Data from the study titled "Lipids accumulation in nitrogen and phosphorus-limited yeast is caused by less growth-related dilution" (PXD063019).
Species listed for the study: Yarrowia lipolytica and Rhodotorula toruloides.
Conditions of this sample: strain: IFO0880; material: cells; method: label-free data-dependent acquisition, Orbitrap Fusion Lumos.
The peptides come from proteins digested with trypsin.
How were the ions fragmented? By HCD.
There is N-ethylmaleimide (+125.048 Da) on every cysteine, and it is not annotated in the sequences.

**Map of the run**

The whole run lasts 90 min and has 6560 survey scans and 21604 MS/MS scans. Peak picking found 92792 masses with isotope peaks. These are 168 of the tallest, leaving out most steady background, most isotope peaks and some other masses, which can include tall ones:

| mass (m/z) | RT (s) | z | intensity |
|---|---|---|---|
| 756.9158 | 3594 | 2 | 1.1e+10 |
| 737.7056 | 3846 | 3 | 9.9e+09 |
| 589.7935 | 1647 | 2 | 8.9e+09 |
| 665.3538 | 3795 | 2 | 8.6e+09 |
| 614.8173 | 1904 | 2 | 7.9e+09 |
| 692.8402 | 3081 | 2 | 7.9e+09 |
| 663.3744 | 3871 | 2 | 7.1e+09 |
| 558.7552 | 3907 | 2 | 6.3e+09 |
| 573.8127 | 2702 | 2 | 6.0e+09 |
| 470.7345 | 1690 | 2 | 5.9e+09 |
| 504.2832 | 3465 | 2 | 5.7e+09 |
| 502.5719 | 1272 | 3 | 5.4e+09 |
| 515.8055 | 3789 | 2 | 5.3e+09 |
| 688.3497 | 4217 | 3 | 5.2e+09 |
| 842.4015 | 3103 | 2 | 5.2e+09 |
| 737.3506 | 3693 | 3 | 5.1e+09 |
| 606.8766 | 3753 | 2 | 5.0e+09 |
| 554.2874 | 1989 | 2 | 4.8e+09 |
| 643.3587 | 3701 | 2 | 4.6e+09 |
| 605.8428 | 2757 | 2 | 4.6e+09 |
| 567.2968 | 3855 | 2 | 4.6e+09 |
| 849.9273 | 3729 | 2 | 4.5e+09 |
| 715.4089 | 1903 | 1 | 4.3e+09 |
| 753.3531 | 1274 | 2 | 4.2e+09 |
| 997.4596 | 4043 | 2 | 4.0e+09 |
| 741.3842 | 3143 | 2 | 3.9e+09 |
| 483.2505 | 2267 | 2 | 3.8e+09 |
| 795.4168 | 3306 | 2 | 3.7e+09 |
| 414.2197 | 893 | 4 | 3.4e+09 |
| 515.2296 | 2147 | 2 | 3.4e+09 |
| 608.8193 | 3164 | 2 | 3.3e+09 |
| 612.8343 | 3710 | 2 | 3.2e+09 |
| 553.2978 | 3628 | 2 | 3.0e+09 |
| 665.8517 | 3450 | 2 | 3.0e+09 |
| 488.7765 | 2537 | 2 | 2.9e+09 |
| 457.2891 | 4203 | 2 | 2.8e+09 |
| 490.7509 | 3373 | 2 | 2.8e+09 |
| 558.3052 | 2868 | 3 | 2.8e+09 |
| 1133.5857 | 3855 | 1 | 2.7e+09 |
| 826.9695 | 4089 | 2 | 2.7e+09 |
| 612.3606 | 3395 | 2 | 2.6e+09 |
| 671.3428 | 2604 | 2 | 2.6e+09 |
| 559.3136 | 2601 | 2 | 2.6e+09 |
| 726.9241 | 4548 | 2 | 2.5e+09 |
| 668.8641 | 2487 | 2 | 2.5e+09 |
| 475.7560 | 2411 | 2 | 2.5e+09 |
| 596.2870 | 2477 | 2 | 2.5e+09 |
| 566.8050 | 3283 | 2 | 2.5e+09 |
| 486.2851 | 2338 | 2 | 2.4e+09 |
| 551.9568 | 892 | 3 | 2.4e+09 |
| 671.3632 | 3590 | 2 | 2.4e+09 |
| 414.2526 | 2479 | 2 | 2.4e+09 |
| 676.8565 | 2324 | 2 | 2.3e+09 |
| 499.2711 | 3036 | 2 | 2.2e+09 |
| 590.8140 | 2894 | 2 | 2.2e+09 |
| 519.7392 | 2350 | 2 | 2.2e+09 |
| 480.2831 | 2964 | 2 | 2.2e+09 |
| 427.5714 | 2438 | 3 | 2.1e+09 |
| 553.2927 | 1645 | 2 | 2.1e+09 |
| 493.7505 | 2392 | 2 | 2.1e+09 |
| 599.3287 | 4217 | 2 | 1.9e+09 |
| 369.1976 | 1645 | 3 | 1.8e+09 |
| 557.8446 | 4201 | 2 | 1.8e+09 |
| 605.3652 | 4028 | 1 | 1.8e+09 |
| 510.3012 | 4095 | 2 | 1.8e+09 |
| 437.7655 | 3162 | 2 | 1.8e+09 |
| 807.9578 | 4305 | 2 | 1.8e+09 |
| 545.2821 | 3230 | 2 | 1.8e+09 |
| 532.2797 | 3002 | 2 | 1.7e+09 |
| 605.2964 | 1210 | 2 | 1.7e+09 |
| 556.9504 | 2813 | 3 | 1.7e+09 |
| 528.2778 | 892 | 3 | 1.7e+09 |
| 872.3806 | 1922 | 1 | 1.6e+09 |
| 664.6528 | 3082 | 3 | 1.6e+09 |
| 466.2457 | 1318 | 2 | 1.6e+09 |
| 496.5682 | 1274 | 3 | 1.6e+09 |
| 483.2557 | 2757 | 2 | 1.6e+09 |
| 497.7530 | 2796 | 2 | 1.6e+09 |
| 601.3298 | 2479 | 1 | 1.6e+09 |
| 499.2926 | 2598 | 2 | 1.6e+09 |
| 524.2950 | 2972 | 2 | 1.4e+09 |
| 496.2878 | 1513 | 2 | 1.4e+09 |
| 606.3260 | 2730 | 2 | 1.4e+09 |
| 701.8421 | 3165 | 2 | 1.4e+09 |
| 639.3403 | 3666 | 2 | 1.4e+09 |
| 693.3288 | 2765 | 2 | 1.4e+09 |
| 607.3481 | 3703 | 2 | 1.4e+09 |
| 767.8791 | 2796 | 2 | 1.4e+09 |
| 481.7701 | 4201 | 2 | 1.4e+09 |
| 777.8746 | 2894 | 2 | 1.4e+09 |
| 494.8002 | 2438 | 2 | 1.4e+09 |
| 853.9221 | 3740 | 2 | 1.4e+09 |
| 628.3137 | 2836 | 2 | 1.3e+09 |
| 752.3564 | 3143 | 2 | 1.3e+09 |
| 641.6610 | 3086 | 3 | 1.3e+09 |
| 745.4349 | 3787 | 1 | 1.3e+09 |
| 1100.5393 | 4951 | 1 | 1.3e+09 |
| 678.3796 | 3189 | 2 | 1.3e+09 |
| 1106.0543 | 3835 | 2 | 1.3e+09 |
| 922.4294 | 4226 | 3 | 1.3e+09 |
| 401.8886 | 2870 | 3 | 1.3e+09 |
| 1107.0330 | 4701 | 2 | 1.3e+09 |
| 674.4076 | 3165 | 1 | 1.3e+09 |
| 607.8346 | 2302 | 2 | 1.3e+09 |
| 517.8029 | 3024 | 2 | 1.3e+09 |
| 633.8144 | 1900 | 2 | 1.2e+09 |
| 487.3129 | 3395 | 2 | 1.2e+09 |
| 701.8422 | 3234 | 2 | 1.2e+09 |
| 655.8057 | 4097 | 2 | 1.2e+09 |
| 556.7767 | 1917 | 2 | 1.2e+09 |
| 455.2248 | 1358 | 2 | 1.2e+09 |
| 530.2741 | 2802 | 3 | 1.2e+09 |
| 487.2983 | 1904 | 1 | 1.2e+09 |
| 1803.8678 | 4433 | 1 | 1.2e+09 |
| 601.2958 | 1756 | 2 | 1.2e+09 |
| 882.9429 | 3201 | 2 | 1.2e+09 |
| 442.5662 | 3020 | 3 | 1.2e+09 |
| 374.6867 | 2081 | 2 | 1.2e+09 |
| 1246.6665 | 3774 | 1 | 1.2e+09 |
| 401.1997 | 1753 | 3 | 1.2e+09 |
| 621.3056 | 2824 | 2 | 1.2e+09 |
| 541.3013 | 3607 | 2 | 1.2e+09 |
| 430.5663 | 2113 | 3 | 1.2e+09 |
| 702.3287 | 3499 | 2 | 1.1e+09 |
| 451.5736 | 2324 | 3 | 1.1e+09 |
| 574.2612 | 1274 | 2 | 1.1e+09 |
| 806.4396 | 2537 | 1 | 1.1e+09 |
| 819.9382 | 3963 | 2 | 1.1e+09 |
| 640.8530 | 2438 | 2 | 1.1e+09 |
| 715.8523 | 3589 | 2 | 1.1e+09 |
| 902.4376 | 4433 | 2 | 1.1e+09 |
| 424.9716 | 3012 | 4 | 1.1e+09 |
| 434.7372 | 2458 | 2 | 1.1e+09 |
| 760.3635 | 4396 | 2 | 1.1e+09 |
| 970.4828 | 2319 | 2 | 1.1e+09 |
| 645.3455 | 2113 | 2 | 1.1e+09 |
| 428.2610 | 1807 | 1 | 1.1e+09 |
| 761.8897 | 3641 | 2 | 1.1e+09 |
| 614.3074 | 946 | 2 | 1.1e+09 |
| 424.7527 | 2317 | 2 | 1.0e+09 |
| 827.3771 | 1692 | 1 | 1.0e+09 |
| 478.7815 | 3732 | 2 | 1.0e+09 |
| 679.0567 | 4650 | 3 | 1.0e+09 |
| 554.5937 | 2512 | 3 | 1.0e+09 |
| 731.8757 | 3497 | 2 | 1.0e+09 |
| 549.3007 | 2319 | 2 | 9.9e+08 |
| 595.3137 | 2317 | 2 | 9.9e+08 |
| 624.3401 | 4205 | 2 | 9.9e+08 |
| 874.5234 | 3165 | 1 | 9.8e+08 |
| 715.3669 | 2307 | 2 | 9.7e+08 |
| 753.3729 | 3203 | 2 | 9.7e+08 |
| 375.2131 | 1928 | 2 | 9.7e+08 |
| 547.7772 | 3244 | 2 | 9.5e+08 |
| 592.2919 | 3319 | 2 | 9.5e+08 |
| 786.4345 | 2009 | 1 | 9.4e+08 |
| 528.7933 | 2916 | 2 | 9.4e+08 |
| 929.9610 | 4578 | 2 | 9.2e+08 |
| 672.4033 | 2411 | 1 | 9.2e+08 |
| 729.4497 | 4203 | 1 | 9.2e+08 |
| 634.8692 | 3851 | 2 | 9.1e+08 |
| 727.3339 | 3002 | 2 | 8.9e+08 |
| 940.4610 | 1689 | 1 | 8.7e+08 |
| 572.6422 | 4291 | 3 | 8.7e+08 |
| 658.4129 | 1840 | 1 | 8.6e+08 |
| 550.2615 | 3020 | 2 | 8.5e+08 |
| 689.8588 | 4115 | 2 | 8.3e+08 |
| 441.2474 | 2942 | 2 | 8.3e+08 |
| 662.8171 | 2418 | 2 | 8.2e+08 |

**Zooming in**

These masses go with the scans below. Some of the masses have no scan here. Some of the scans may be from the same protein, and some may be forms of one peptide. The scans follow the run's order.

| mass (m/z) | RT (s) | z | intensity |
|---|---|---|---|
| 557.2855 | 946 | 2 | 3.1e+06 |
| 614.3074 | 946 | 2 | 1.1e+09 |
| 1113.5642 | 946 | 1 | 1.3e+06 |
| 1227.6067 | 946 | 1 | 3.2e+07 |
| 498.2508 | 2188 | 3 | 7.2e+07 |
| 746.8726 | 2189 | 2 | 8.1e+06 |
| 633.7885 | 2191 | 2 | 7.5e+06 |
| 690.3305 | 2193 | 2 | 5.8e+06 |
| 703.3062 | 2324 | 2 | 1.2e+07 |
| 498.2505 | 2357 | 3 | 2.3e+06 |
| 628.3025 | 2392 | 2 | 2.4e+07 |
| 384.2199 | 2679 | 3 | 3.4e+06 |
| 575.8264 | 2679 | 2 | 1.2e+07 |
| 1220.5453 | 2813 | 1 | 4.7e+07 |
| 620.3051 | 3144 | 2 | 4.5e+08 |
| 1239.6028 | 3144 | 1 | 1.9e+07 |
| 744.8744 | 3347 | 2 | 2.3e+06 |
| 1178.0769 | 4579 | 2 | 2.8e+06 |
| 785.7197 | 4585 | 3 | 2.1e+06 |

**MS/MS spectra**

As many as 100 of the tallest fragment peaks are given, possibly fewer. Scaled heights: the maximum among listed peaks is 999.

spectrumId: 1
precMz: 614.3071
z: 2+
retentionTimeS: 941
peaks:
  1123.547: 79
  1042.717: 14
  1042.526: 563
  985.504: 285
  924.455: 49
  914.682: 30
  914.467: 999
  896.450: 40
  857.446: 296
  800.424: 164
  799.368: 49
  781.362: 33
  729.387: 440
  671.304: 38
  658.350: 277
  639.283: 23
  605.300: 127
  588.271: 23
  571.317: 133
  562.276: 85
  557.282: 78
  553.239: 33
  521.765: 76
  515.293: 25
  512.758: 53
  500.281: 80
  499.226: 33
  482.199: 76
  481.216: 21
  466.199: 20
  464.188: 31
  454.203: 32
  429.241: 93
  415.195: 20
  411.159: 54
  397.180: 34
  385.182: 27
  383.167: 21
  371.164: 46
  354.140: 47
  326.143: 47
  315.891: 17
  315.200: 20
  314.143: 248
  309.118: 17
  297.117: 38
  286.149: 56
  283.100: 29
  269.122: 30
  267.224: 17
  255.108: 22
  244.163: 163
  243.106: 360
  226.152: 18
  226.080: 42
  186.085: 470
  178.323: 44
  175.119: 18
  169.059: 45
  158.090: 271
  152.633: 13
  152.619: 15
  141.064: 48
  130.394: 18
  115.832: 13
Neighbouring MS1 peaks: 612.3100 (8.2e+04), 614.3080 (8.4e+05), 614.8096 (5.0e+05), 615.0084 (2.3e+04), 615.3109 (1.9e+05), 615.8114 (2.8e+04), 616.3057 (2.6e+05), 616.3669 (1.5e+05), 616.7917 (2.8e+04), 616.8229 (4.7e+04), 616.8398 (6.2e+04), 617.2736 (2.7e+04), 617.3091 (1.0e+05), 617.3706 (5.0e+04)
Ion assignments:
244.163  y2
315.200  y3
429.241  y5
500.281  y6
571.317  y7
658.350  y8
729.387  y9
800.424  y10
857.446  y11
914.467  y12
985.504  y13
1042.526  y14
521.765  y14++
557.282  y15++
186.085  b2
243.106  b3
314.143  b4
371.164  b5
499.226  b7
799.368  b11
226.152  y2-H2O
896.450  y12-H2O
512.758  y14-H2O++
169.059  b2-NH3
226.080  b3-NH3
297.117  b4-NH3
354.140  b5-NH3
411.159  b6-NH3
481.216  b7-H2O
482.199  b7-NH3
553.239  b8-NH3
639.283  b9-H2O
781.362  b11-H2O
158.090  a2
286.149  a4
605.300  parent-H2O++
Proposed peptides:
#1 NAGAGGAASAAGGAPK [99%]
From: BY PROTMAP: gi|647396479|emb|CDR38723.1| RHTO0S03e12574g1_1 [Rhodosporidium toruloides] (FGENESH: predicted gene_17.26, A0A0K3CRI7)

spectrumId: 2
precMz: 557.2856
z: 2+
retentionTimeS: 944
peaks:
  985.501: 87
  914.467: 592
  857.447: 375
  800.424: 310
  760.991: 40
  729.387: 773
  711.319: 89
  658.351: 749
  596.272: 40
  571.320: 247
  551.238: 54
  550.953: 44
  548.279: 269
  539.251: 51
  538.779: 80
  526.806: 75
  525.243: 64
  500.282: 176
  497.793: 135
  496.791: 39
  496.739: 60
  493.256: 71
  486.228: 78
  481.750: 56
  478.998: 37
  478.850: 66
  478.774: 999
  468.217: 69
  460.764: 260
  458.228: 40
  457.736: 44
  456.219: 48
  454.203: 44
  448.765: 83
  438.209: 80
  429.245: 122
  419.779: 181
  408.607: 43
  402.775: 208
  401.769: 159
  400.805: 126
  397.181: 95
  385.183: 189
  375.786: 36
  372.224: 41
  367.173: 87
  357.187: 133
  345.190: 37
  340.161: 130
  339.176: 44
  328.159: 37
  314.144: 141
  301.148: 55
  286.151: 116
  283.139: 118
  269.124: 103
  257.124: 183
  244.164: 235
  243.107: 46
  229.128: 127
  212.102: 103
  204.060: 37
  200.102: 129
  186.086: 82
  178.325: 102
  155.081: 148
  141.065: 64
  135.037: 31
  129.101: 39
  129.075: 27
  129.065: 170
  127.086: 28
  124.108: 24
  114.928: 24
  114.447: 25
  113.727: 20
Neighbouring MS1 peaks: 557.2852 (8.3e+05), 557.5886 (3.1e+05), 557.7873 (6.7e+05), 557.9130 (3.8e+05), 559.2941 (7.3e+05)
Relative to scan 1, this peptide measures about 114.04 Da lighter. The two peak together, so the shorter may have broken off the longer in the ion source. Recurring here: scan 1's y6, y7, y8, y9, y10, y11, y12 and y13. Moved by the same mass: scan 1's b3 to 129.065 (b2 here), b4 to 200.102 (b3 here), b5 to 257.124 (b4 here), b7 to 385.183 (b6 here).
Ion assignments:
244.164  y2
372.224  y4
429.245  y5
500.282  y6
571.320  y7
658.351  y8
729.387  y9
800.424  y10
857.447  y11
914.467  y12
457.736  y12++
985.501  y13
493.256  y13++
129.065  b2
200.102  b3
257.124  b4
314.144  b5
385.183  b6
456.219  b7
129.101  y1-H2O
367.173  b6-H2O
438.209  b7-H2O
525.243  b8-H2O
596.272  b9-H2O
229.128  a4
286.151  a5
357.187  a6
548.279  parent-H2O++
186.086  GAG internal
243.107  GAGG internal
283.139  GGAP internal
301.148  AASA internal
Proposed peptides:
#1 AGAGGAASAAGGAPK [99%]
From: BY PROTMAP: gi|647396479|emb|CDR38723.1| RHTO0S03e12574g1_1 [Rhodosporidium toruloides] (FGENESH: predicted gene_17.26, A0A0K3CRI7)

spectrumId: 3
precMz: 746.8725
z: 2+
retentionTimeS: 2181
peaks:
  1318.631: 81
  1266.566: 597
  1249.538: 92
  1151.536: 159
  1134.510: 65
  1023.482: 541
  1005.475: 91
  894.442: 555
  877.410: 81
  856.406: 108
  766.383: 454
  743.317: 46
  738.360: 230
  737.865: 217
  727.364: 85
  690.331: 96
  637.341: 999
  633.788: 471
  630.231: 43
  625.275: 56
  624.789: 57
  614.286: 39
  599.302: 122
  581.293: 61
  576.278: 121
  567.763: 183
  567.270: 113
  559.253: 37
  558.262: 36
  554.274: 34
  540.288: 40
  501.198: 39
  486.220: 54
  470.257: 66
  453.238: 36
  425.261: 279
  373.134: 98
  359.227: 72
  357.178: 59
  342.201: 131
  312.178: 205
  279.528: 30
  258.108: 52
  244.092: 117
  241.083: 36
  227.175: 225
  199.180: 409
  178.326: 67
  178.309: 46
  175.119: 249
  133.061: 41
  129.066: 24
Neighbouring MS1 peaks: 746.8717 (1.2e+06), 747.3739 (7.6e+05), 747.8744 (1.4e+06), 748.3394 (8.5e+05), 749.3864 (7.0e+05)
Ion assignments:
175.119  y1
312.178  y2
425.261  y3
540.288  y4
637.341  y5
766.383  y6
894.442  y7
1023.482  y8
1151.536  y9
576.278  y9++
1266.566  y10
633.788  y10++
690.331  y11++
227.175  b2
342.201  b3
470.257  b4
599.302  b5
727.364  b6
856.406  b7
1318.631  b11
877.410  y7-NH3
1005.475  y8-H2O
1134.510  y9-NH3
567.270  y9-H2O++
567.763  y9-NH3++
1249.538  y10-NH3
624.789  y10-H2O++
625.275  y10-NH3++
453.238  b4-NH3
581.293  b5-H2O
199.180  a2
737.865  parent-H2O++
738.360  parent-NH3++
244.092  DQ internal
258.108  QE internal
357.178  LDQ internal
373.134  DQE internal
486.220  LDQE internal
Proposed peptides:
#1 LLDQEQEPDLHR [99%]
From: Cullin-1 (AAT19DRAFT_10797, A0A2S9ZY05)

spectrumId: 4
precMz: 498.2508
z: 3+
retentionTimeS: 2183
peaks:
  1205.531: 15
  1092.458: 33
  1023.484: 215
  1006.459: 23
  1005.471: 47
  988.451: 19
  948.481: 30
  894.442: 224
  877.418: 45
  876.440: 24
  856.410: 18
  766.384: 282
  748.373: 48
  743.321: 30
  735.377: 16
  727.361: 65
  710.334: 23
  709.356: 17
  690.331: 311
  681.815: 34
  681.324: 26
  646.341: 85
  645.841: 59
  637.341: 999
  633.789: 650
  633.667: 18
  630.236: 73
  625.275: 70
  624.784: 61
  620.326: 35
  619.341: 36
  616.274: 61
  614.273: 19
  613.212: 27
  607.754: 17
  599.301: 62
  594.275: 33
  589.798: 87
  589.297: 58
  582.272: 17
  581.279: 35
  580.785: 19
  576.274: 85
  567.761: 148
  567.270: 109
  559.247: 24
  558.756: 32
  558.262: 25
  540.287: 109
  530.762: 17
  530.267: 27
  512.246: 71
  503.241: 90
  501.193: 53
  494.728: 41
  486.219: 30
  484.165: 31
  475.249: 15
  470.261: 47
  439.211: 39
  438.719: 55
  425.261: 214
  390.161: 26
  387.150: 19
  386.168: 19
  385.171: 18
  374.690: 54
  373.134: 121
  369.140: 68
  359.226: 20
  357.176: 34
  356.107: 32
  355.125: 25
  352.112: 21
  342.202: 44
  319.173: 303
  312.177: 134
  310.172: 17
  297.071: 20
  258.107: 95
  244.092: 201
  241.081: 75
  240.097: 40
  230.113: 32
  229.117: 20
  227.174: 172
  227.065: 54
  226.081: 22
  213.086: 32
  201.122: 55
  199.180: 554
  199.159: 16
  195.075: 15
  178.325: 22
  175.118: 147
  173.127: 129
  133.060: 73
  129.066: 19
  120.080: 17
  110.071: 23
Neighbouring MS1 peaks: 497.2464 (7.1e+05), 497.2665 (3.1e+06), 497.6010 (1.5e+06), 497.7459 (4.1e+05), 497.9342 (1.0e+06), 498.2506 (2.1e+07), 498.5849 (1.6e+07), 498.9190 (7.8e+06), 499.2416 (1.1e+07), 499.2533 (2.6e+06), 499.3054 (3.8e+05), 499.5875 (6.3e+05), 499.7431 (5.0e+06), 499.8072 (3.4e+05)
Same neutral mass as scan 3, at another charge and at about the same time. Shared peaks include that scan's y4, y5, y6, y7, y8, y9++, y10++ and y11++.
Ion assignments:
175.118  y1
312.177  y2
425.261  y3
540.287  y4
637.341  y5
319.173  y5++
766.384  y6
894.442  y7
1023.484  y8
512.246  y8++
576.274  y9++
633.789  y10++
690.331  y11++
227.174  b2
342.202  b3
470.261  b4
599.301  b5
727.361  b6
856.410  b7
310.172  y5-H2O++
748.373  y6-H2O
374.690  y6-H2O++
877.418  y7-NH3
438.719  y7-H2O++
439.211  y7-NH3++
1005.471  y8-H2O
1006.459  y8-NH3
503.241  y8-H2O++
567.270  y9-H2O++
567.761  y9-NH3++
624.784  y10-H2O++
625.275  y10-NH3++
681.324  y11-H2O++
681.815  y11-NH3++
582.272  b5-NH3
709.356  b6-H2O
710.334  b6-NH3
199.180  a2
201.122  LD-CO internal
213.086  PD internal
229.117  LD internal
230.113  QE-CO internal
240.097  QE-H2O internal
244.092  DQ internal
258.107  QE internal
355.125  DQE-H2O internal
357.176  LDQ internal
369.140  EQE-H2O internal
373.134  DQE internal
386.168  QEQ internal
387.150  EQE internal
486.219  LDQE internal
501.193  DQEQ internal
110.071  Imm-H
Proposed peptides:
#1 LLDQEQEPDLHR [99%]
From: Cullin-1 (AAT19DRAFT_10797, A0A2S9ZY05)

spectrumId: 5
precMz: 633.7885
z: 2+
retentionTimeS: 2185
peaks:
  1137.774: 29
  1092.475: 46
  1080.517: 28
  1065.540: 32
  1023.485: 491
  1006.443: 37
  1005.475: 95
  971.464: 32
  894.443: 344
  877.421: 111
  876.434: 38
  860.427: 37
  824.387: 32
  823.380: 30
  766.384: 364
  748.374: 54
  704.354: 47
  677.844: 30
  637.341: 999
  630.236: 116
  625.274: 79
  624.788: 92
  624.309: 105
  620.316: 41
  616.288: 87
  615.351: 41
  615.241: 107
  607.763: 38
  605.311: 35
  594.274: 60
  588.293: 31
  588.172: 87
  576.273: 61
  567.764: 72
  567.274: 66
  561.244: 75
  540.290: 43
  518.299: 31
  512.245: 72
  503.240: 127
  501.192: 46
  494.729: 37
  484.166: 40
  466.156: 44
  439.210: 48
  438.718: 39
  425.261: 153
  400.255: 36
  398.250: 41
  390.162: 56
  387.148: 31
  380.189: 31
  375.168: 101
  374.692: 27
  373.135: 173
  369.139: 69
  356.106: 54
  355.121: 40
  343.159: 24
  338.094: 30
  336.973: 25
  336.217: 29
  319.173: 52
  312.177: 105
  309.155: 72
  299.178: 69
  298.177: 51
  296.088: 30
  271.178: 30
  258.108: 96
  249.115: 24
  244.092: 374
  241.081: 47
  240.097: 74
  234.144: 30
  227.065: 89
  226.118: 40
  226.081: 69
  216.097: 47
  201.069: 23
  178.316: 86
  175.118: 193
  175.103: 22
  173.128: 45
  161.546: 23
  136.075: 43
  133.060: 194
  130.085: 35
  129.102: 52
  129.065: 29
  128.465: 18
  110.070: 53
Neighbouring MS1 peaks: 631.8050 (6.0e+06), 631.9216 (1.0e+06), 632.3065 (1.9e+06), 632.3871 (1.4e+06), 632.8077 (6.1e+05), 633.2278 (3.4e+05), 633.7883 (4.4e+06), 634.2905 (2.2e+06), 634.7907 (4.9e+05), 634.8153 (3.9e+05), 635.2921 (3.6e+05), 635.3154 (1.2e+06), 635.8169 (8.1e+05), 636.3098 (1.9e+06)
Relative to scan 3, this peptide measures about 226.17 Da lighter. Recurring here: scan 3's y2, y3, y4, y5, y6, y7, y8 and y9++. Moved by the same mass: that scan's b4 to 244.092 (b2 here), b5 to 373.135 (b3 here), b6 to 501.192 (b4 here), b7 to 630.236 (b5 here).
Ion assignments:
175.118  y1
312.177  y2
425.261  y3
540.290  y4
637.341  y5
319.173  y5++
766.384  y6
894.443  y7
1023.485  y8
512.245  y8++
576.273  y9++
244.092  b2
373.135  b3
501.192  b4
630.236  b5
620.316  y5-NH3
748.374  y6-H2O
374.692  y6-H2O++
876.434  y7-H2O
877.421  y7-NH3
438.718  y7-H2O++
439.210  y7-NH3++
1005.475  y8-H2O
503.240  y8-H2O++
567.274  y9-H2O++
567.764  y9-NH3++
226.081  b2-H2O
227.065  b2-NH3
355.121  b3-H2O
356.106  b3-NH3
484.166  b4-NH3
216.097  a2
624.788  parent-H2O++
625.274  parent-NH3++
240.097  QE-H2O internal
258.108  QE internal
369.139  EQE-H2O internal
387.148  EQE internal
110.070  Imm-H
Proposed peptides:
#1 DQEQEPDLHR [99%]
From: Cullin-1 (AAT19DRAFT_10797, A0A2S9ZY05)

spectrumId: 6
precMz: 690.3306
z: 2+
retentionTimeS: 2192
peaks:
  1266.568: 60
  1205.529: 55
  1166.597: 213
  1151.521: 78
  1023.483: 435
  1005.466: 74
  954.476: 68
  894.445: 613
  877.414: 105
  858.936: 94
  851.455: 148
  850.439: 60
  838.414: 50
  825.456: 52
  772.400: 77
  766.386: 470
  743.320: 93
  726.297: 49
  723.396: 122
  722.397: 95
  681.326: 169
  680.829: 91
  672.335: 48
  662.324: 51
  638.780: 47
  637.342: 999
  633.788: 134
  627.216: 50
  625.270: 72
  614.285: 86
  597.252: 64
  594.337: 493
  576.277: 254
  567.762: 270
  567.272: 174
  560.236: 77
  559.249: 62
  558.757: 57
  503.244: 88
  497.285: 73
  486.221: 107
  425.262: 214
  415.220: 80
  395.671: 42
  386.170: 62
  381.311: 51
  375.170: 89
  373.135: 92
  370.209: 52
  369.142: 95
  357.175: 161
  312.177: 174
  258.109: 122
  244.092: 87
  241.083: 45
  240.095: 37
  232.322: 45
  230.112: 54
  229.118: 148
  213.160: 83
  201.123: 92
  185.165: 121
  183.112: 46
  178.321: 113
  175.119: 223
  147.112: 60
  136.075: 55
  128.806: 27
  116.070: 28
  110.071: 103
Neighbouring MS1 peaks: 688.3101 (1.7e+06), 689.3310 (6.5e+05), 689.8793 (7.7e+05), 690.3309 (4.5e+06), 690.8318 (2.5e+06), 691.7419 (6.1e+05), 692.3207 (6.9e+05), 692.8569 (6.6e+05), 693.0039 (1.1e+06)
Against scan 3, the neutral mass is about 113.08 Da lighter. Shared peaks include scan 3's y3, y5, y6, y7, y8, y9++, y10 and y10++. Moved by the same mass: scan 3's b3 to 229.118 (b2 here), b4 to 357.175 (b3 here), b5 to 486.221 (b4 here), b6 to 614.285 (b5 here), b7 to 743.320 (b6 here).
Ion assignments:
175.119  y1
312.177  y2
425.262  y3
637.342  y5
766.386  y6
894.445  y7
1023.483  y8
576.277  y9++
1266.568  y10
633.788  y10++
229.118  b2
357.175  b3
486.221  b4
614.285  b5
743.320  b6
1205.529  b10
877.414  y7-NH3
1005.466  y8-H2O
503.244  y8-H2O++
567.272  y9-H2O++
567.762  y9-NH3++
625.270  y10-NH3++
597.252  b5-NH3
726.297  b6-NH3
201.123  a2
681.326  parent-H2O++
230.112  QE-CO internal
244.092  DQ internal
258.109  QE internal
373.135  DQE internal
110.071  Imm-H
Proposed peptides:
#1 LDQEQEPDLHR [99%]
From: Cullin-1 (AAT19DRAFT_10797, A0A2S9ZY05)

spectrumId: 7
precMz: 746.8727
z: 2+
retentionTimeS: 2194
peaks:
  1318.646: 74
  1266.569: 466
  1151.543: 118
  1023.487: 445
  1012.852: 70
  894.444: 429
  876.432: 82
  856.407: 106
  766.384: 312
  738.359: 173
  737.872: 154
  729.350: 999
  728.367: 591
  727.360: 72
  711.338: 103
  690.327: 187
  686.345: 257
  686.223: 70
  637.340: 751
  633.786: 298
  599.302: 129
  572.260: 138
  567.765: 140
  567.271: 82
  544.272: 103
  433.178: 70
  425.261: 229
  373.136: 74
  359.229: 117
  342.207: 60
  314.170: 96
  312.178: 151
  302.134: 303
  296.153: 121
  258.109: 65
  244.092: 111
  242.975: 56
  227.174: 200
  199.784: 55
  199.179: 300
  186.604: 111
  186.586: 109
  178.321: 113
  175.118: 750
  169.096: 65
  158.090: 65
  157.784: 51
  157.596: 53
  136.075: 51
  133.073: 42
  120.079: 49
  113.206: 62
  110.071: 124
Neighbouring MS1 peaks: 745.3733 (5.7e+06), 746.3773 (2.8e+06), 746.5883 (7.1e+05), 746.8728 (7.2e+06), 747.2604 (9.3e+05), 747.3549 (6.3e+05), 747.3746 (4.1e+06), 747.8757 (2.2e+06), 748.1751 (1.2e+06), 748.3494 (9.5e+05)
The same neutral mass as scan 4, at another charge and at about the same time. Shared peaks include that scan's y2, y3, y5, y6, y7, y8, y10++ and y11++.
Ion assignments:
175.118  y1
312.178  y2
425.261  y3
637.340  y5
766.384  y6
894.444  y7
1023.487  y8
1151.543  y9
1266.569  y10
633.786  y10++
690.327  y11++
227.174  b2
342.207  b3
599.302  b5
727.360  b6
856.407  b7
1318.646  b11
158.090  y1-NH3
876.432  y7-H2O
567.271  y9-H2O++
567.765  y9-NH3++
199.179  a2
737.872  parent-H2O++
738.359  parent-NH3++
244.092  DQ internal
258.109  QE internal
373.136  DQE internal
110.071  Imm-H
Proposed peptides:
#1 LLDQEQEPDLHR [99%]
From: Cullin-1 (AAT19DRAFT_10797, A0A2S9ZY05)

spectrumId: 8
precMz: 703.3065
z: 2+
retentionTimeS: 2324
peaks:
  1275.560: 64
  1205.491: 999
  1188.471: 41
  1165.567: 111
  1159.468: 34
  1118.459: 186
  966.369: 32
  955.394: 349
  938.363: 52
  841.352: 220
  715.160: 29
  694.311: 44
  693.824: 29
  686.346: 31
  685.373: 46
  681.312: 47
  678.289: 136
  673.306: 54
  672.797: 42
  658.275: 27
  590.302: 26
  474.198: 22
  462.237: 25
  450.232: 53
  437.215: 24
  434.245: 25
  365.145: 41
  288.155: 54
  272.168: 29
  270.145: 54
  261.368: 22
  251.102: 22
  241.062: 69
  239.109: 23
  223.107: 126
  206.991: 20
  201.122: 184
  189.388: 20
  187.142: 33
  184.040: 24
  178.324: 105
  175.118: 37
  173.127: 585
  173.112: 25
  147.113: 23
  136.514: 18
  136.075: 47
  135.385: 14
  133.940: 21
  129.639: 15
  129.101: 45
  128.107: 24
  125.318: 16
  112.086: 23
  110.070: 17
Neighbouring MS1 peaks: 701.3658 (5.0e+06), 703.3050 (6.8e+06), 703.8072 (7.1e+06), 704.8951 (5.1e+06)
Ion assignments:
175.118  y1
450.232  y4
678.289  y5
841.352  y6
955.394  y7
1118.459  y8
1205.491  y9
201.122  b2
288.155  b3
1188.471  y9-NH3
270.145  b3-H2O
173.127  a2
223.107  SY-CO internal
251.102  SY internal
365.145  SYN internal
112.086  Imm-R-NH3
136.075  Imm-Y
Proposed peptides:
#1 TVSYNYCTSSR [99%]
From: Cullin-1 (AAT19DRAFT_10797, A0A2S9ZY05)

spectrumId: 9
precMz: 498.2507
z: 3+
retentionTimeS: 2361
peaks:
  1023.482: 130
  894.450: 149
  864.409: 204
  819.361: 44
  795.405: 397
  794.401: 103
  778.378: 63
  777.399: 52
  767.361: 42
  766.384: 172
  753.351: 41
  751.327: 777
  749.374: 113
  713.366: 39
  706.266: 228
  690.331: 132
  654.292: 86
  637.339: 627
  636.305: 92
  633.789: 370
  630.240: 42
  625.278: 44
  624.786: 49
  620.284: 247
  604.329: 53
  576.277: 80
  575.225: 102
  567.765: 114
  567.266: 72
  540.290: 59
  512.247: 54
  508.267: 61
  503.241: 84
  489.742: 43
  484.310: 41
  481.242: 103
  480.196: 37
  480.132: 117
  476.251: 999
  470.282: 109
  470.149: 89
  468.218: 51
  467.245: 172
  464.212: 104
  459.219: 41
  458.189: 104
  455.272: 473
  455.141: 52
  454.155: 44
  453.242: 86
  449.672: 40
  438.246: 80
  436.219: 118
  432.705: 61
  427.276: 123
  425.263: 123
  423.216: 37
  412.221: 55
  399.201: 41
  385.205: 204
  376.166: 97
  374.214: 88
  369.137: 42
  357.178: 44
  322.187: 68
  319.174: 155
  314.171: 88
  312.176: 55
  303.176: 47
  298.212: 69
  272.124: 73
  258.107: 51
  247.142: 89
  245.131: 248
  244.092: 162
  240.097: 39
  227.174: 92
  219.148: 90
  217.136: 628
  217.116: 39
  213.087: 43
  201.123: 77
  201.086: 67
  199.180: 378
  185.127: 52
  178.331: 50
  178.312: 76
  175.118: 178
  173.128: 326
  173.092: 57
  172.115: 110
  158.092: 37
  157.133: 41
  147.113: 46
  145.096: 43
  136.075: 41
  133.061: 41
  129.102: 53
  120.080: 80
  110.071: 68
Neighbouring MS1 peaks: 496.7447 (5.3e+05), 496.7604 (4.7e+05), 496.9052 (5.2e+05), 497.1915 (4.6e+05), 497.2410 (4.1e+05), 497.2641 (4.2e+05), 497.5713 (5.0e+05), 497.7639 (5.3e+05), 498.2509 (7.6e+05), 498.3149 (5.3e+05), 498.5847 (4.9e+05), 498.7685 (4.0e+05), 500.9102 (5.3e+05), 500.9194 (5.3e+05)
Same neutral mass as scan 3, at another charge, but 3 min later. The peaks in common include scan 3's y4, y5, y6, y7, y8, y9++, y10++ and y11++.
Ion assignments:
175.118  y1
312.176  y2
425.263  y3
540.290  y4
637.339  y5
319.174  y5++
766.384  y6
894.450  y7
1023.482  y8
512.247  y8++
576.277  y9++
633.789  y10++
690.331  y11++
227.174  b2
158.092  y1-NH3
503.241  y8-H2O++
567.266  y9-H2O++
567.765  y9-NH3++
624.786  y10-H2O++
625.278  y10-NH3++
453.242  b4-NH3
199.180  a2
357.178  LDQ internal
110.071  Imm-H
Proposed peptides:
#1 LLDQEQEPDLHR [99%]
From: Cullin-1 (AAT19DRAFT_10797, A0A2S9ZY05)

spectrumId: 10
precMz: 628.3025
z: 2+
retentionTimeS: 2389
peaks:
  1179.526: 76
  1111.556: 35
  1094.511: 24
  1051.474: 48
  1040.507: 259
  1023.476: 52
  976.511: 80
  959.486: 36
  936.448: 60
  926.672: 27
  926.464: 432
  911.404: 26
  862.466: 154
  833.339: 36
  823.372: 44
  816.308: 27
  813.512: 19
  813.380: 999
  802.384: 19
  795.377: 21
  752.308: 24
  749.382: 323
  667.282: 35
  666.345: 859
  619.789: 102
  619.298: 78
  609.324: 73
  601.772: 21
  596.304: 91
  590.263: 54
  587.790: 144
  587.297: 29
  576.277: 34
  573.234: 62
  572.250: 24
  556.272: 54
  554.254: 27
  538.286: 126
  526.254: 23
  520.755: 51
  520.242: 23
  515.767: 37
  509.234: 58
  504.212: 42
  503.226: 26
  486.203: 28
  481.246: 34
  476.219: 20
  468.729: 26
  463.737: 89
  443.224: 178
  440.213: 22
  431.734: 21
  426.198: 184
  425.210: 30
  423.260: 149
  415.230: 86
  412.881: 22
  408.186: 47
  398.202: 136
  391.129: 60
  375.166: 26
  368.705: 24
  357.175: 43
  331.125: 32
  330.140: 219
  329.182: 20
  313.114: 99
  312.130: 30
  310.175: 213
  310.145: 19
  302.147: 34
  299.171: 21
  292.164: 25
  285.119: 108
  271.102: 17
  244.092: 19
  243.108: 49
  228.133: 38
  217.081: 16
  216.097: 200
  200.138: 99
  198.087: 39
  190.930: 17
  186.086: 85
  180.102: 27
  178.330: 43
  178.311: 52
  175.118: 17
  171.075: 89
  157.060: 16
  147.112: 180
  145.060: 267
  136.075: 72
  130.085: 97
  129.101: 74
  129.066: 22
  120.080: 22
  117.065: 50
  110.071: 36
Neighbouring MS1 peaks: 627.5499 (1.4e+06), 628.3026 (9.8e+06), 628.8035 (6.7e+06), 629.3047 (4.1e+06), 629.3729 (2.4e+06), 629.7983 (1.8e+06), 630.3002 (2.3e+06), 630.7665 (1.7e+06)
Ion assignments:
147.112  y1
310.175  y2
423.260  y3
538.286  y4
609.324  y5
666.345  y6
813.380  y7
926.464  y8
463.737  y8++
1040.507  y9
520.755  y9++
556.272  y10++
145.060  b2
216.097  b3
330.140  b4
443.224  b5
590.263  b6
833.339  b9
129.101  y1-H2O
130.085  y1-NH3
292.164  y2-H2O
749.382  y7-CH4SO
862.466  y8-CH4SO
431.734  y8-CH4SO++
976.511  y9-CH4SO
1023.476  y9-NH3
1094.511  y10-NH3
576.277  y11-NH3++
198.087  b3-H2O
312.130  b4-H2O
313.114  b4-NH3
425.210  b5-H2O
426.198  b5-NH3
572.250  b6-H2O
573.234  b6-NH3
117.065  a2
302.147  a4
415.230  a5
596.304  parent-CH4SO++
619.298  parent-H2O++
619.789  parent-NH3++
129.066  GA internal
186.086  AN internal
200.138  NL-CO internal
228.133  NL internal
243.108  GAN internal
244.092  GAD internal
299.171  ANL internal
357.175  GADL internal
375.166  NLM[+15.9949] internal
391.129  M[+15.9949]GAD internal
136.075  Imm-Y
Proposed peptides:
#1 SGANLM[+15.9949]GADLYK [99%]
From: Cullin-1 (AAT19DRAFT_10797, A0A2S9ZY05)

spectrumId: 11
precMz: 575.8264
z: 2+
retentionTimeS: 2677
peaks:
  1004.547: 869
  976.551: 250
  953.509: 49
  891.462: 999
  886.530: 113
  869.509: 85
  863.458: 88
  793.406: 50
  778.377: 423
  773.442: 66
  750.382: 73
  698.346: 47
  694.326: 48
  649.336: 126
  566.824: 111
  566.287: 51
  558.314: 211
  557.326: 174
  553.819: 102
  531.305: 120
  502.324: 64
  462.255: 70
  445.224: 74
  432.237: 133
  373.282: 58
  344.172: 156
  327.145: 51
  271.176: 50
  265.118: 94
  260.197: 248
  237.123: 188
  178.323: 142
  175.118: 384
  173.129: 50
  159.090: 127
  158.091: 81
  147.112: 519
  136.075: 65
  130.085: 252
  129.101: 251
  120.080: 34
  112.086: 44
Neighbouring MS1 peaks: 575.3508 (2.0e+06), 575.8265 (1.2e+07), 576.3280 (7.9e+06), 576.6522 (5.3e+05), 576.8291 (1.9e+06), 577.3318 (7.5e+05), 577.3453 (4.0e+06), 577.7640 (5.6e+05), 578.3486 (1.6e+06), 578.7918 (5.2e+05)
Ion assignments:
147.112  y1
260.197  y2
373.282  y3
502.324  y4
773.442  y6
886.530  y7
265.118  b2
649.336  b5
778.377  b6
891.462  b7
1004.547  b8
129.101  y1-H2O
130.085  y1-NH3
869.509  y7-NH3
237.123  a2
750.382  a6
863.458  a7
976.551  a8
566.824  parent-H2O++
112.086  Imm-R-NH3
136.075  Imm-Y
Proposed peptides:
#1 TYLRDELLK [99%]
From: histidinol-phosphate transaminase (FGENESH: predicted gene_3.420, A0A0K3CB42)

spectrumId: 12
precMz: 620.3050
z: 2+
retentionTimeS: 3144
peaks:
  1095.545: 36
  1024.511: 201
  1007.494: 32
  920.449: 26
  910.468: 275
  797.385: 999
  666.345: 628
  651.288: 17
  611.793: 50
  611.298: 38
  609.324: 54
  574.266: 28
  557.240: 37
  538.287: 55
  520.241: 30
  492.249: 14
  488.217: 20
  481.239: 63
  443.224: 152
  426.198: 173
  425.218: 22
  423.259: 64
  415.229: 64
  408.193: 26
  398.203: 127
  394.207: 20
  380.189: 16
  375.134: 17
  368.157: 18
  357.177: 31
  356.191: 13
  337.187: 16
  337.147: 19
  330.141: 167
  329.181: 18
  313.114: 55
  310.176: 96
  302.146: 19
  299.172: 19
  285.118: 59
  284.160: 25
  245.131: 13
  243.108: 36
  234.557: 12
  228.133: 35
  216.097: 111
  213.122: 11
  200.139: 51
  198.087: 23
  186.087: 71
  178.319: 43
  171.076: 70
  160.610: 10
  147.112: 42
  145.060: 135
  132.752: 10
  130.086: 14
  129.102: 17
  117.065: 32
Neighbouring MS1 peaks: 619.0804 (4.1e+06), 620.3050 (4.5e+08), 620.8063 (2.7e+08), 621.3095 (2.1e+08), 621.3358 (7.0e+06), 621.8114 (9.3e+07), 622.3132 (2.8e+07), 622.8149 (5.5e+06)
Against scan 10, the neutral mass is about 16.00 Da lighter. Shared peaks include that scan's b4, b5, y1, y2, y3, y4, y5 and y6. Moved by the same mass: scan 10's b6 to 574.266, y7 to 797.385, y8 to 910.468, y9 to 1024.511.
Ion assignments:
147.112  y1
310.176  y2
423.259  y3
538.287  y4
609.324  y5
666.345  y6
797.385  y7
910.468  y8
1024.511  y9
1095.545  y10
145.060  b2
216.097  b3
330.141  b4
443.224  b5
574.266  b6
129.102  y1-H2O
130.086  y1-NH3
1007.494  y9-NH3
198.087  b3-H2O
313.114  b4-NH3
425.218  b5-H2O
426.198  b5-NH3
557.240  b6-NH3
117.065  a2
302.146  a4
415.229  a5
611.298  parent-H2O++
611.793  parent-NH3++
186.087  AN internal
200.139  NL-CO internal
228.133  NL internal
243.108  GAN internal
245.131  LM internal
299.172  ANL internal
356.191  GANL internal
357.177  GADL internal
375.134  MGAD internal
Proposed peptides:
#1 SGANLMGADLYK [99%]
From: Cullin-1 (AAT19DRAFT_10797, A0A2S9ZY05)

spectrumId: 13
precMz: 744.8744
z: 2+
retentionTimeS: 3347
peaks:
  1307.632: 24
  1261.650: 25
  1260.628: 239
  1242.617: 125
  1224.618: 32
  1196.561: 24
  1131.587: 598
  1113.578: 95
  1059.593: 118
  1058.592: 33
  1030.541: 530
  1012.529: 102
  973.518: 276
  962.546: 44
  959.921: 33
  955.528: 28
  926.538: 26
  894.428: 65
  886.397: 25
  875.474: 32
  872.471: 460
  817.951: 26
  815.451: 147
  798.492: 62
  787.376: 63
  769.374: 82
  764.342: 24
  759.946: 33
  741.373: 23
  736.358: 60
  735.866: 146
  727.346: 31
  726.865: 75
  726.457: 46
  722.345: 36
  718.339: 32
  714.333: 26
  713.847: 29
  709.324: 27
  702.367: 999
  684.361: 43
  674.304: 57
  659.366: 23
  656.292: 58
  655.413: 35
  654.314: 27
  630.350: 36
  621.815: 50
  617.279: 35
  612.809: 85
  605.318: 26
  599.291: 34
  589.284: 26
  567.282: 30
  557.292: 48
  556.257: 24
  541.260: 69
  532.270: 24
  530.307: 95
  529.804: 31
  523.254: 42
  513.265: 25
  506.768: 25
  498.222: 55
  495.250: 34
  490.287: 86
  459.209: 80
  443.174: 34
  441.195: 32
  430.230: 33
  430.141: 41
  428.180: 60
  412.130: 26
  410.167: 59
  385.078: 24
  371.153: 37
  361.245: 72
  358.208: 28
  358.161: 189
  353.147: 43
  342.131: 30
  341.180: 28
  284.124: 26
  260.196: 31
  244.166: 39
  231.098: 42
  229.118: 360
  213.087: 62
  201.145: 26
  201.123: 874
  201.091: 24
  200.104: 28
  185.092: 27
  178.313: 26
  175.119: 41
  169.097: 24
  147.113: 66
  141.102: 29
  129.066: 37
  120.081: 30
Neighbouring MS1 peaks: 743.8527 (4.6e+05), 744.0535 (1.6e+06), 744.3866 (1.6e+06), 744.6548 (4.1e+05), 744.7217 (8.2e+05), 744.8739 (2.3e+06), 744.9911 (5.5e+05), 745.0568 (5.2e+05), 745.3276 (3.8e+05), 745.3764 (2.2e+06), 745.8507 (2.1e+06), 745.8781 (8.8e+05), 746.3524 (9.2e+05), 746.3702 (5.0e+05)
Ion assignments:
147.113  y1
260.196  y2
361.245  y3
490.287  y4
605.318  y5
702.367  y6
815.451  y7
872.471  y8
973.518  y9
1030.541  y10
1131.587  y11
1260.628  y12
229.118  b2
358.161  b3
459.209  b4
617.279  b6
674.304  b7
787.376  b8
684.361  y6-H2O
1012.529  y10-H2O
506.768  y10-H2O++
1113.578  y11-H2O
557.292  y11-H2O++
1242.617  y12-H2O
621.815  y12-H2O++
441.195  b4-H2O
498.222  b5-H2O
656.292  b7-H2O
769.374  b8-H2O
201.123  a2
589.284  a6
735.866  parent-H2O++
736.358  parent-NH3++
185.092  PD-CO internal
213.087  PD internal
231.098  ET internal
342.131  PDE internal
443.174  PDET internal
Proposed peptides:
#1 DIETGTGLPDETLK [99%]
From: Cullin-1 (AAT19DRAFT_10797, A0A2S9ZY05)

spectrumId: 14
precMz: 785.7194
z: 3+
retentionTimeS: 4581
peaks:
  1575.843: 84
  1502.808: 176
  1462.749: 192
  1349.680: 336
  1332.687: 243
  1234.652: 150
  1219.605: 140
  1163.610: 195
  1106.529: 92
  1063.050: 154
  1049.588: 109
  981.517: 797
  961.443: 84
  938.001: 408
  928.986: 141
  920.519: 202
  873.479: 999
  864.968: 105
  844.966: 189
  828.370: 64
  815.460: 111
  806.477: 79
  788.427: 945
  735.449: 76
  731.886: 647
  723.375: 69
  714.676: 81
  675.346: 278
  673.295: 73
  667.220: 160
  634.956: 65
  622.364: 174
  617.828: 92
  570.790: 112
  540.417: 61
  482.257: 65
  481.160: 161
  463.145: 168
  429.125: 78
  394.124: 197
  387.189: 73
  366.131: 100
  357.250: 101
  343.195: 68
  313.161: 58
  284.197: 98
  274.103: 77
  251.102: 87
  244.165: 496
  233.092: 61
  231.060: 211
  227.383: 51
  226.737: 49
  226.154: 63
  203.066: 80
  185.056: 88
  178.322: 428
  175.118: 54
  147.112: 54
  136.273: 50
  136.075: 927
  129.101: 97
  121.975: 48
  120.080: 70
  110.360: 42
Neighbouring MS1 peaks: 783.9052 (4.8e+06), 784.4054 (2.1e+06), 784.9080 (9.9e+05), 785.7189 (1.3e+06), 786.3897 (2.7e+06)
Ion assignments:
147.112  y1
244.165  y2
357.250  y3
622.364  y6
735.449  y7
806.477  y8
920.519  y9
1163.610  y11
1234.652  y12
617.828  y12++
1349.680  y13
675.346  y13++
1462.749  y14
731.886  y14++
1575.843  y15
788.427  y15++
844.966  y16++
873.479  y17++
938.001  y18++
981.517  y19++
1063.050  y20++
231.060  b2
394.124  b3
481.160  b4
667.220  b6
129.101  y1-H2O
226.154  y2-H2O
723.375  y14-NH3++
864.968  y17-NH3++
928.986  y18-H2O++
463.145  b4-H2O
203.066  a2
366.131  a3
233.092  YS-H2O internal
251.102  YS internal
274.103  SEG internal
284.197  GIL internal
387.189  SEGI internal
136.075  Imm-Y
Proposed peptides:
#1 DDYSEGILLDANENALGHALPK [99%]
From: histidinol-phosphate transaminase (FGENESH: predicted gene_3.420, A0A0K3CB42)

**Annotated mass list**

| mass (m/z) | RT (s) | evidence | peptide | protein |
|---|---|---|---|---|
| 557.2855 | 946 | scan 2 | AGAGGAASAAGGAPK | BY PROTMAP: gi|647396479|emb|CDR38723.1| RHTO0S03e12574g1_1 [Rhodosporidium toruloides] (A0A0K3CRI7) |
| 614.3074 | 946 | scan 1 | NAGAGGAASAAGGAPK | BY PROTMAP: gi|647396479|emb|CDR38723.1| RHTO0S03e12574g1_1 [Rhodosporidium toruloides] (A0A0K3CRI7) |
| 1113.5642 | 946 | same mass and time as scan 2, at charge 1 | AGAGGAASAAGGAPK | BY PROTMAP: gi|647396479|emb|CDR38723.1| RHTO0S03e12574g1_1 [Rhodosporidium toruloides] (A0A0K3CRI7) |
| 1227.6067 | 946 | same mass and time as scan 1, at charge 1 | NAGAGGAASAAGGAPK | BY PROTMAP: gi|647396479|emb|CDR38723.1| RHTO0S03e12574g1_1 [Rhodosporidium toruloides] (A0A0K3CRI7) |
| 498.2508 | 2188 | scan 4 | LLDQEQEPDLHR | Cullin-1 (A0A2S9ZY05) |
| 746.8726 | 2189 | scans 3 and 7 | LLDQEQEPDLHR | Cullin-1 (A0A2S9ZY05) |
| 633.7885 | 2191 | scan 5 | DQEQEPDLHR | Cullin-1 (A0A2S9ZY05) |
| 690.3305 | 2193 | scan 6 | LDQEQEPDLHR | Cullin-1 (A0A2S9ZY05) |
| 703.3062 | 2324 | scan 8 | TVSYNYCTSSR | Cullin-1 (A0A2S9ZY05) |
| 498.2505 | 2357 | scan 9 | LLDQEQEPDLHR | Cullin-1 (A0A2S9ZY05) |
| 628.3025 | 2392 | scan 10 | SGANLM[+15.9949]GADLYK | Cullin-1 (A0A2S9ZY05) |
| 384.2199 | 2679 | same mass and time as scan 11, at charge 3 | TYLRDELLK | histidinol-phosphate transaminase (A0A0K3CB42) |
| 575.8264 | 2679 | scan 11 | TYLRDELLK | histidinol-phosphate transaminase (A0A0K3CB42) |
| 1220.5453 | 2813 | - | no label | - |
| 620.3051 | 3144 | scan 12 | SGANLMGADLYK | Cullin-1 (A0A2S9ZY05) |
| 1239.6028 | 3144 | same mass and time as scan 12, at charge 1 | SGANLMGADLYK | Cullin-1 (A0A2S9ZY05) |
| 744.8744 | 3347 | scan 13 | DIETGTGLPDETLK | Cullin-1 (A0A2S9ZY05) |
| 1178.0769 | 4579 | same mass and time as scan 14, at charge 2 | DDYSEGILLDANENALGHALPK | histidinol-phosphate transaminase (A0A0K3CB42) |
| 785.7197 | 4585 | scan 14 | DDYSEGILLDANENALGHALPK | histidinol-phosphate transaminase (A0A0K3CB42) |

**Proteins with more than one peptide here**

- Scans 1 and 2: 2 peptides of BY PROTMAP: gi|647396479|emb|CDR38723.1| RHTO0S03e12574g1_1 [Rhodosporidium toruloides] (FGENESH: predicted gene_17.26, A0A0K3CRI7). These scans cover residues 30-45 of its 240 residues.
- Scans 3, 4, 5, 6, 7, 8, 9, 10, 12 and 13: 6 peptides of Cullin-1 (AAT19DRAFT_10797, A0A2S9ZY05). These scans cover residues 45-55, 74-85, 310-321 and 670-683 of its 809 residues.
- Scans 11 and 14: 2 peptides of histidinol-phosphate transaminase (FGENESH: predicted gene_3.420, A0A0K3CB42). These scans cover residues 33-54 and 313-321 of its 403 residues.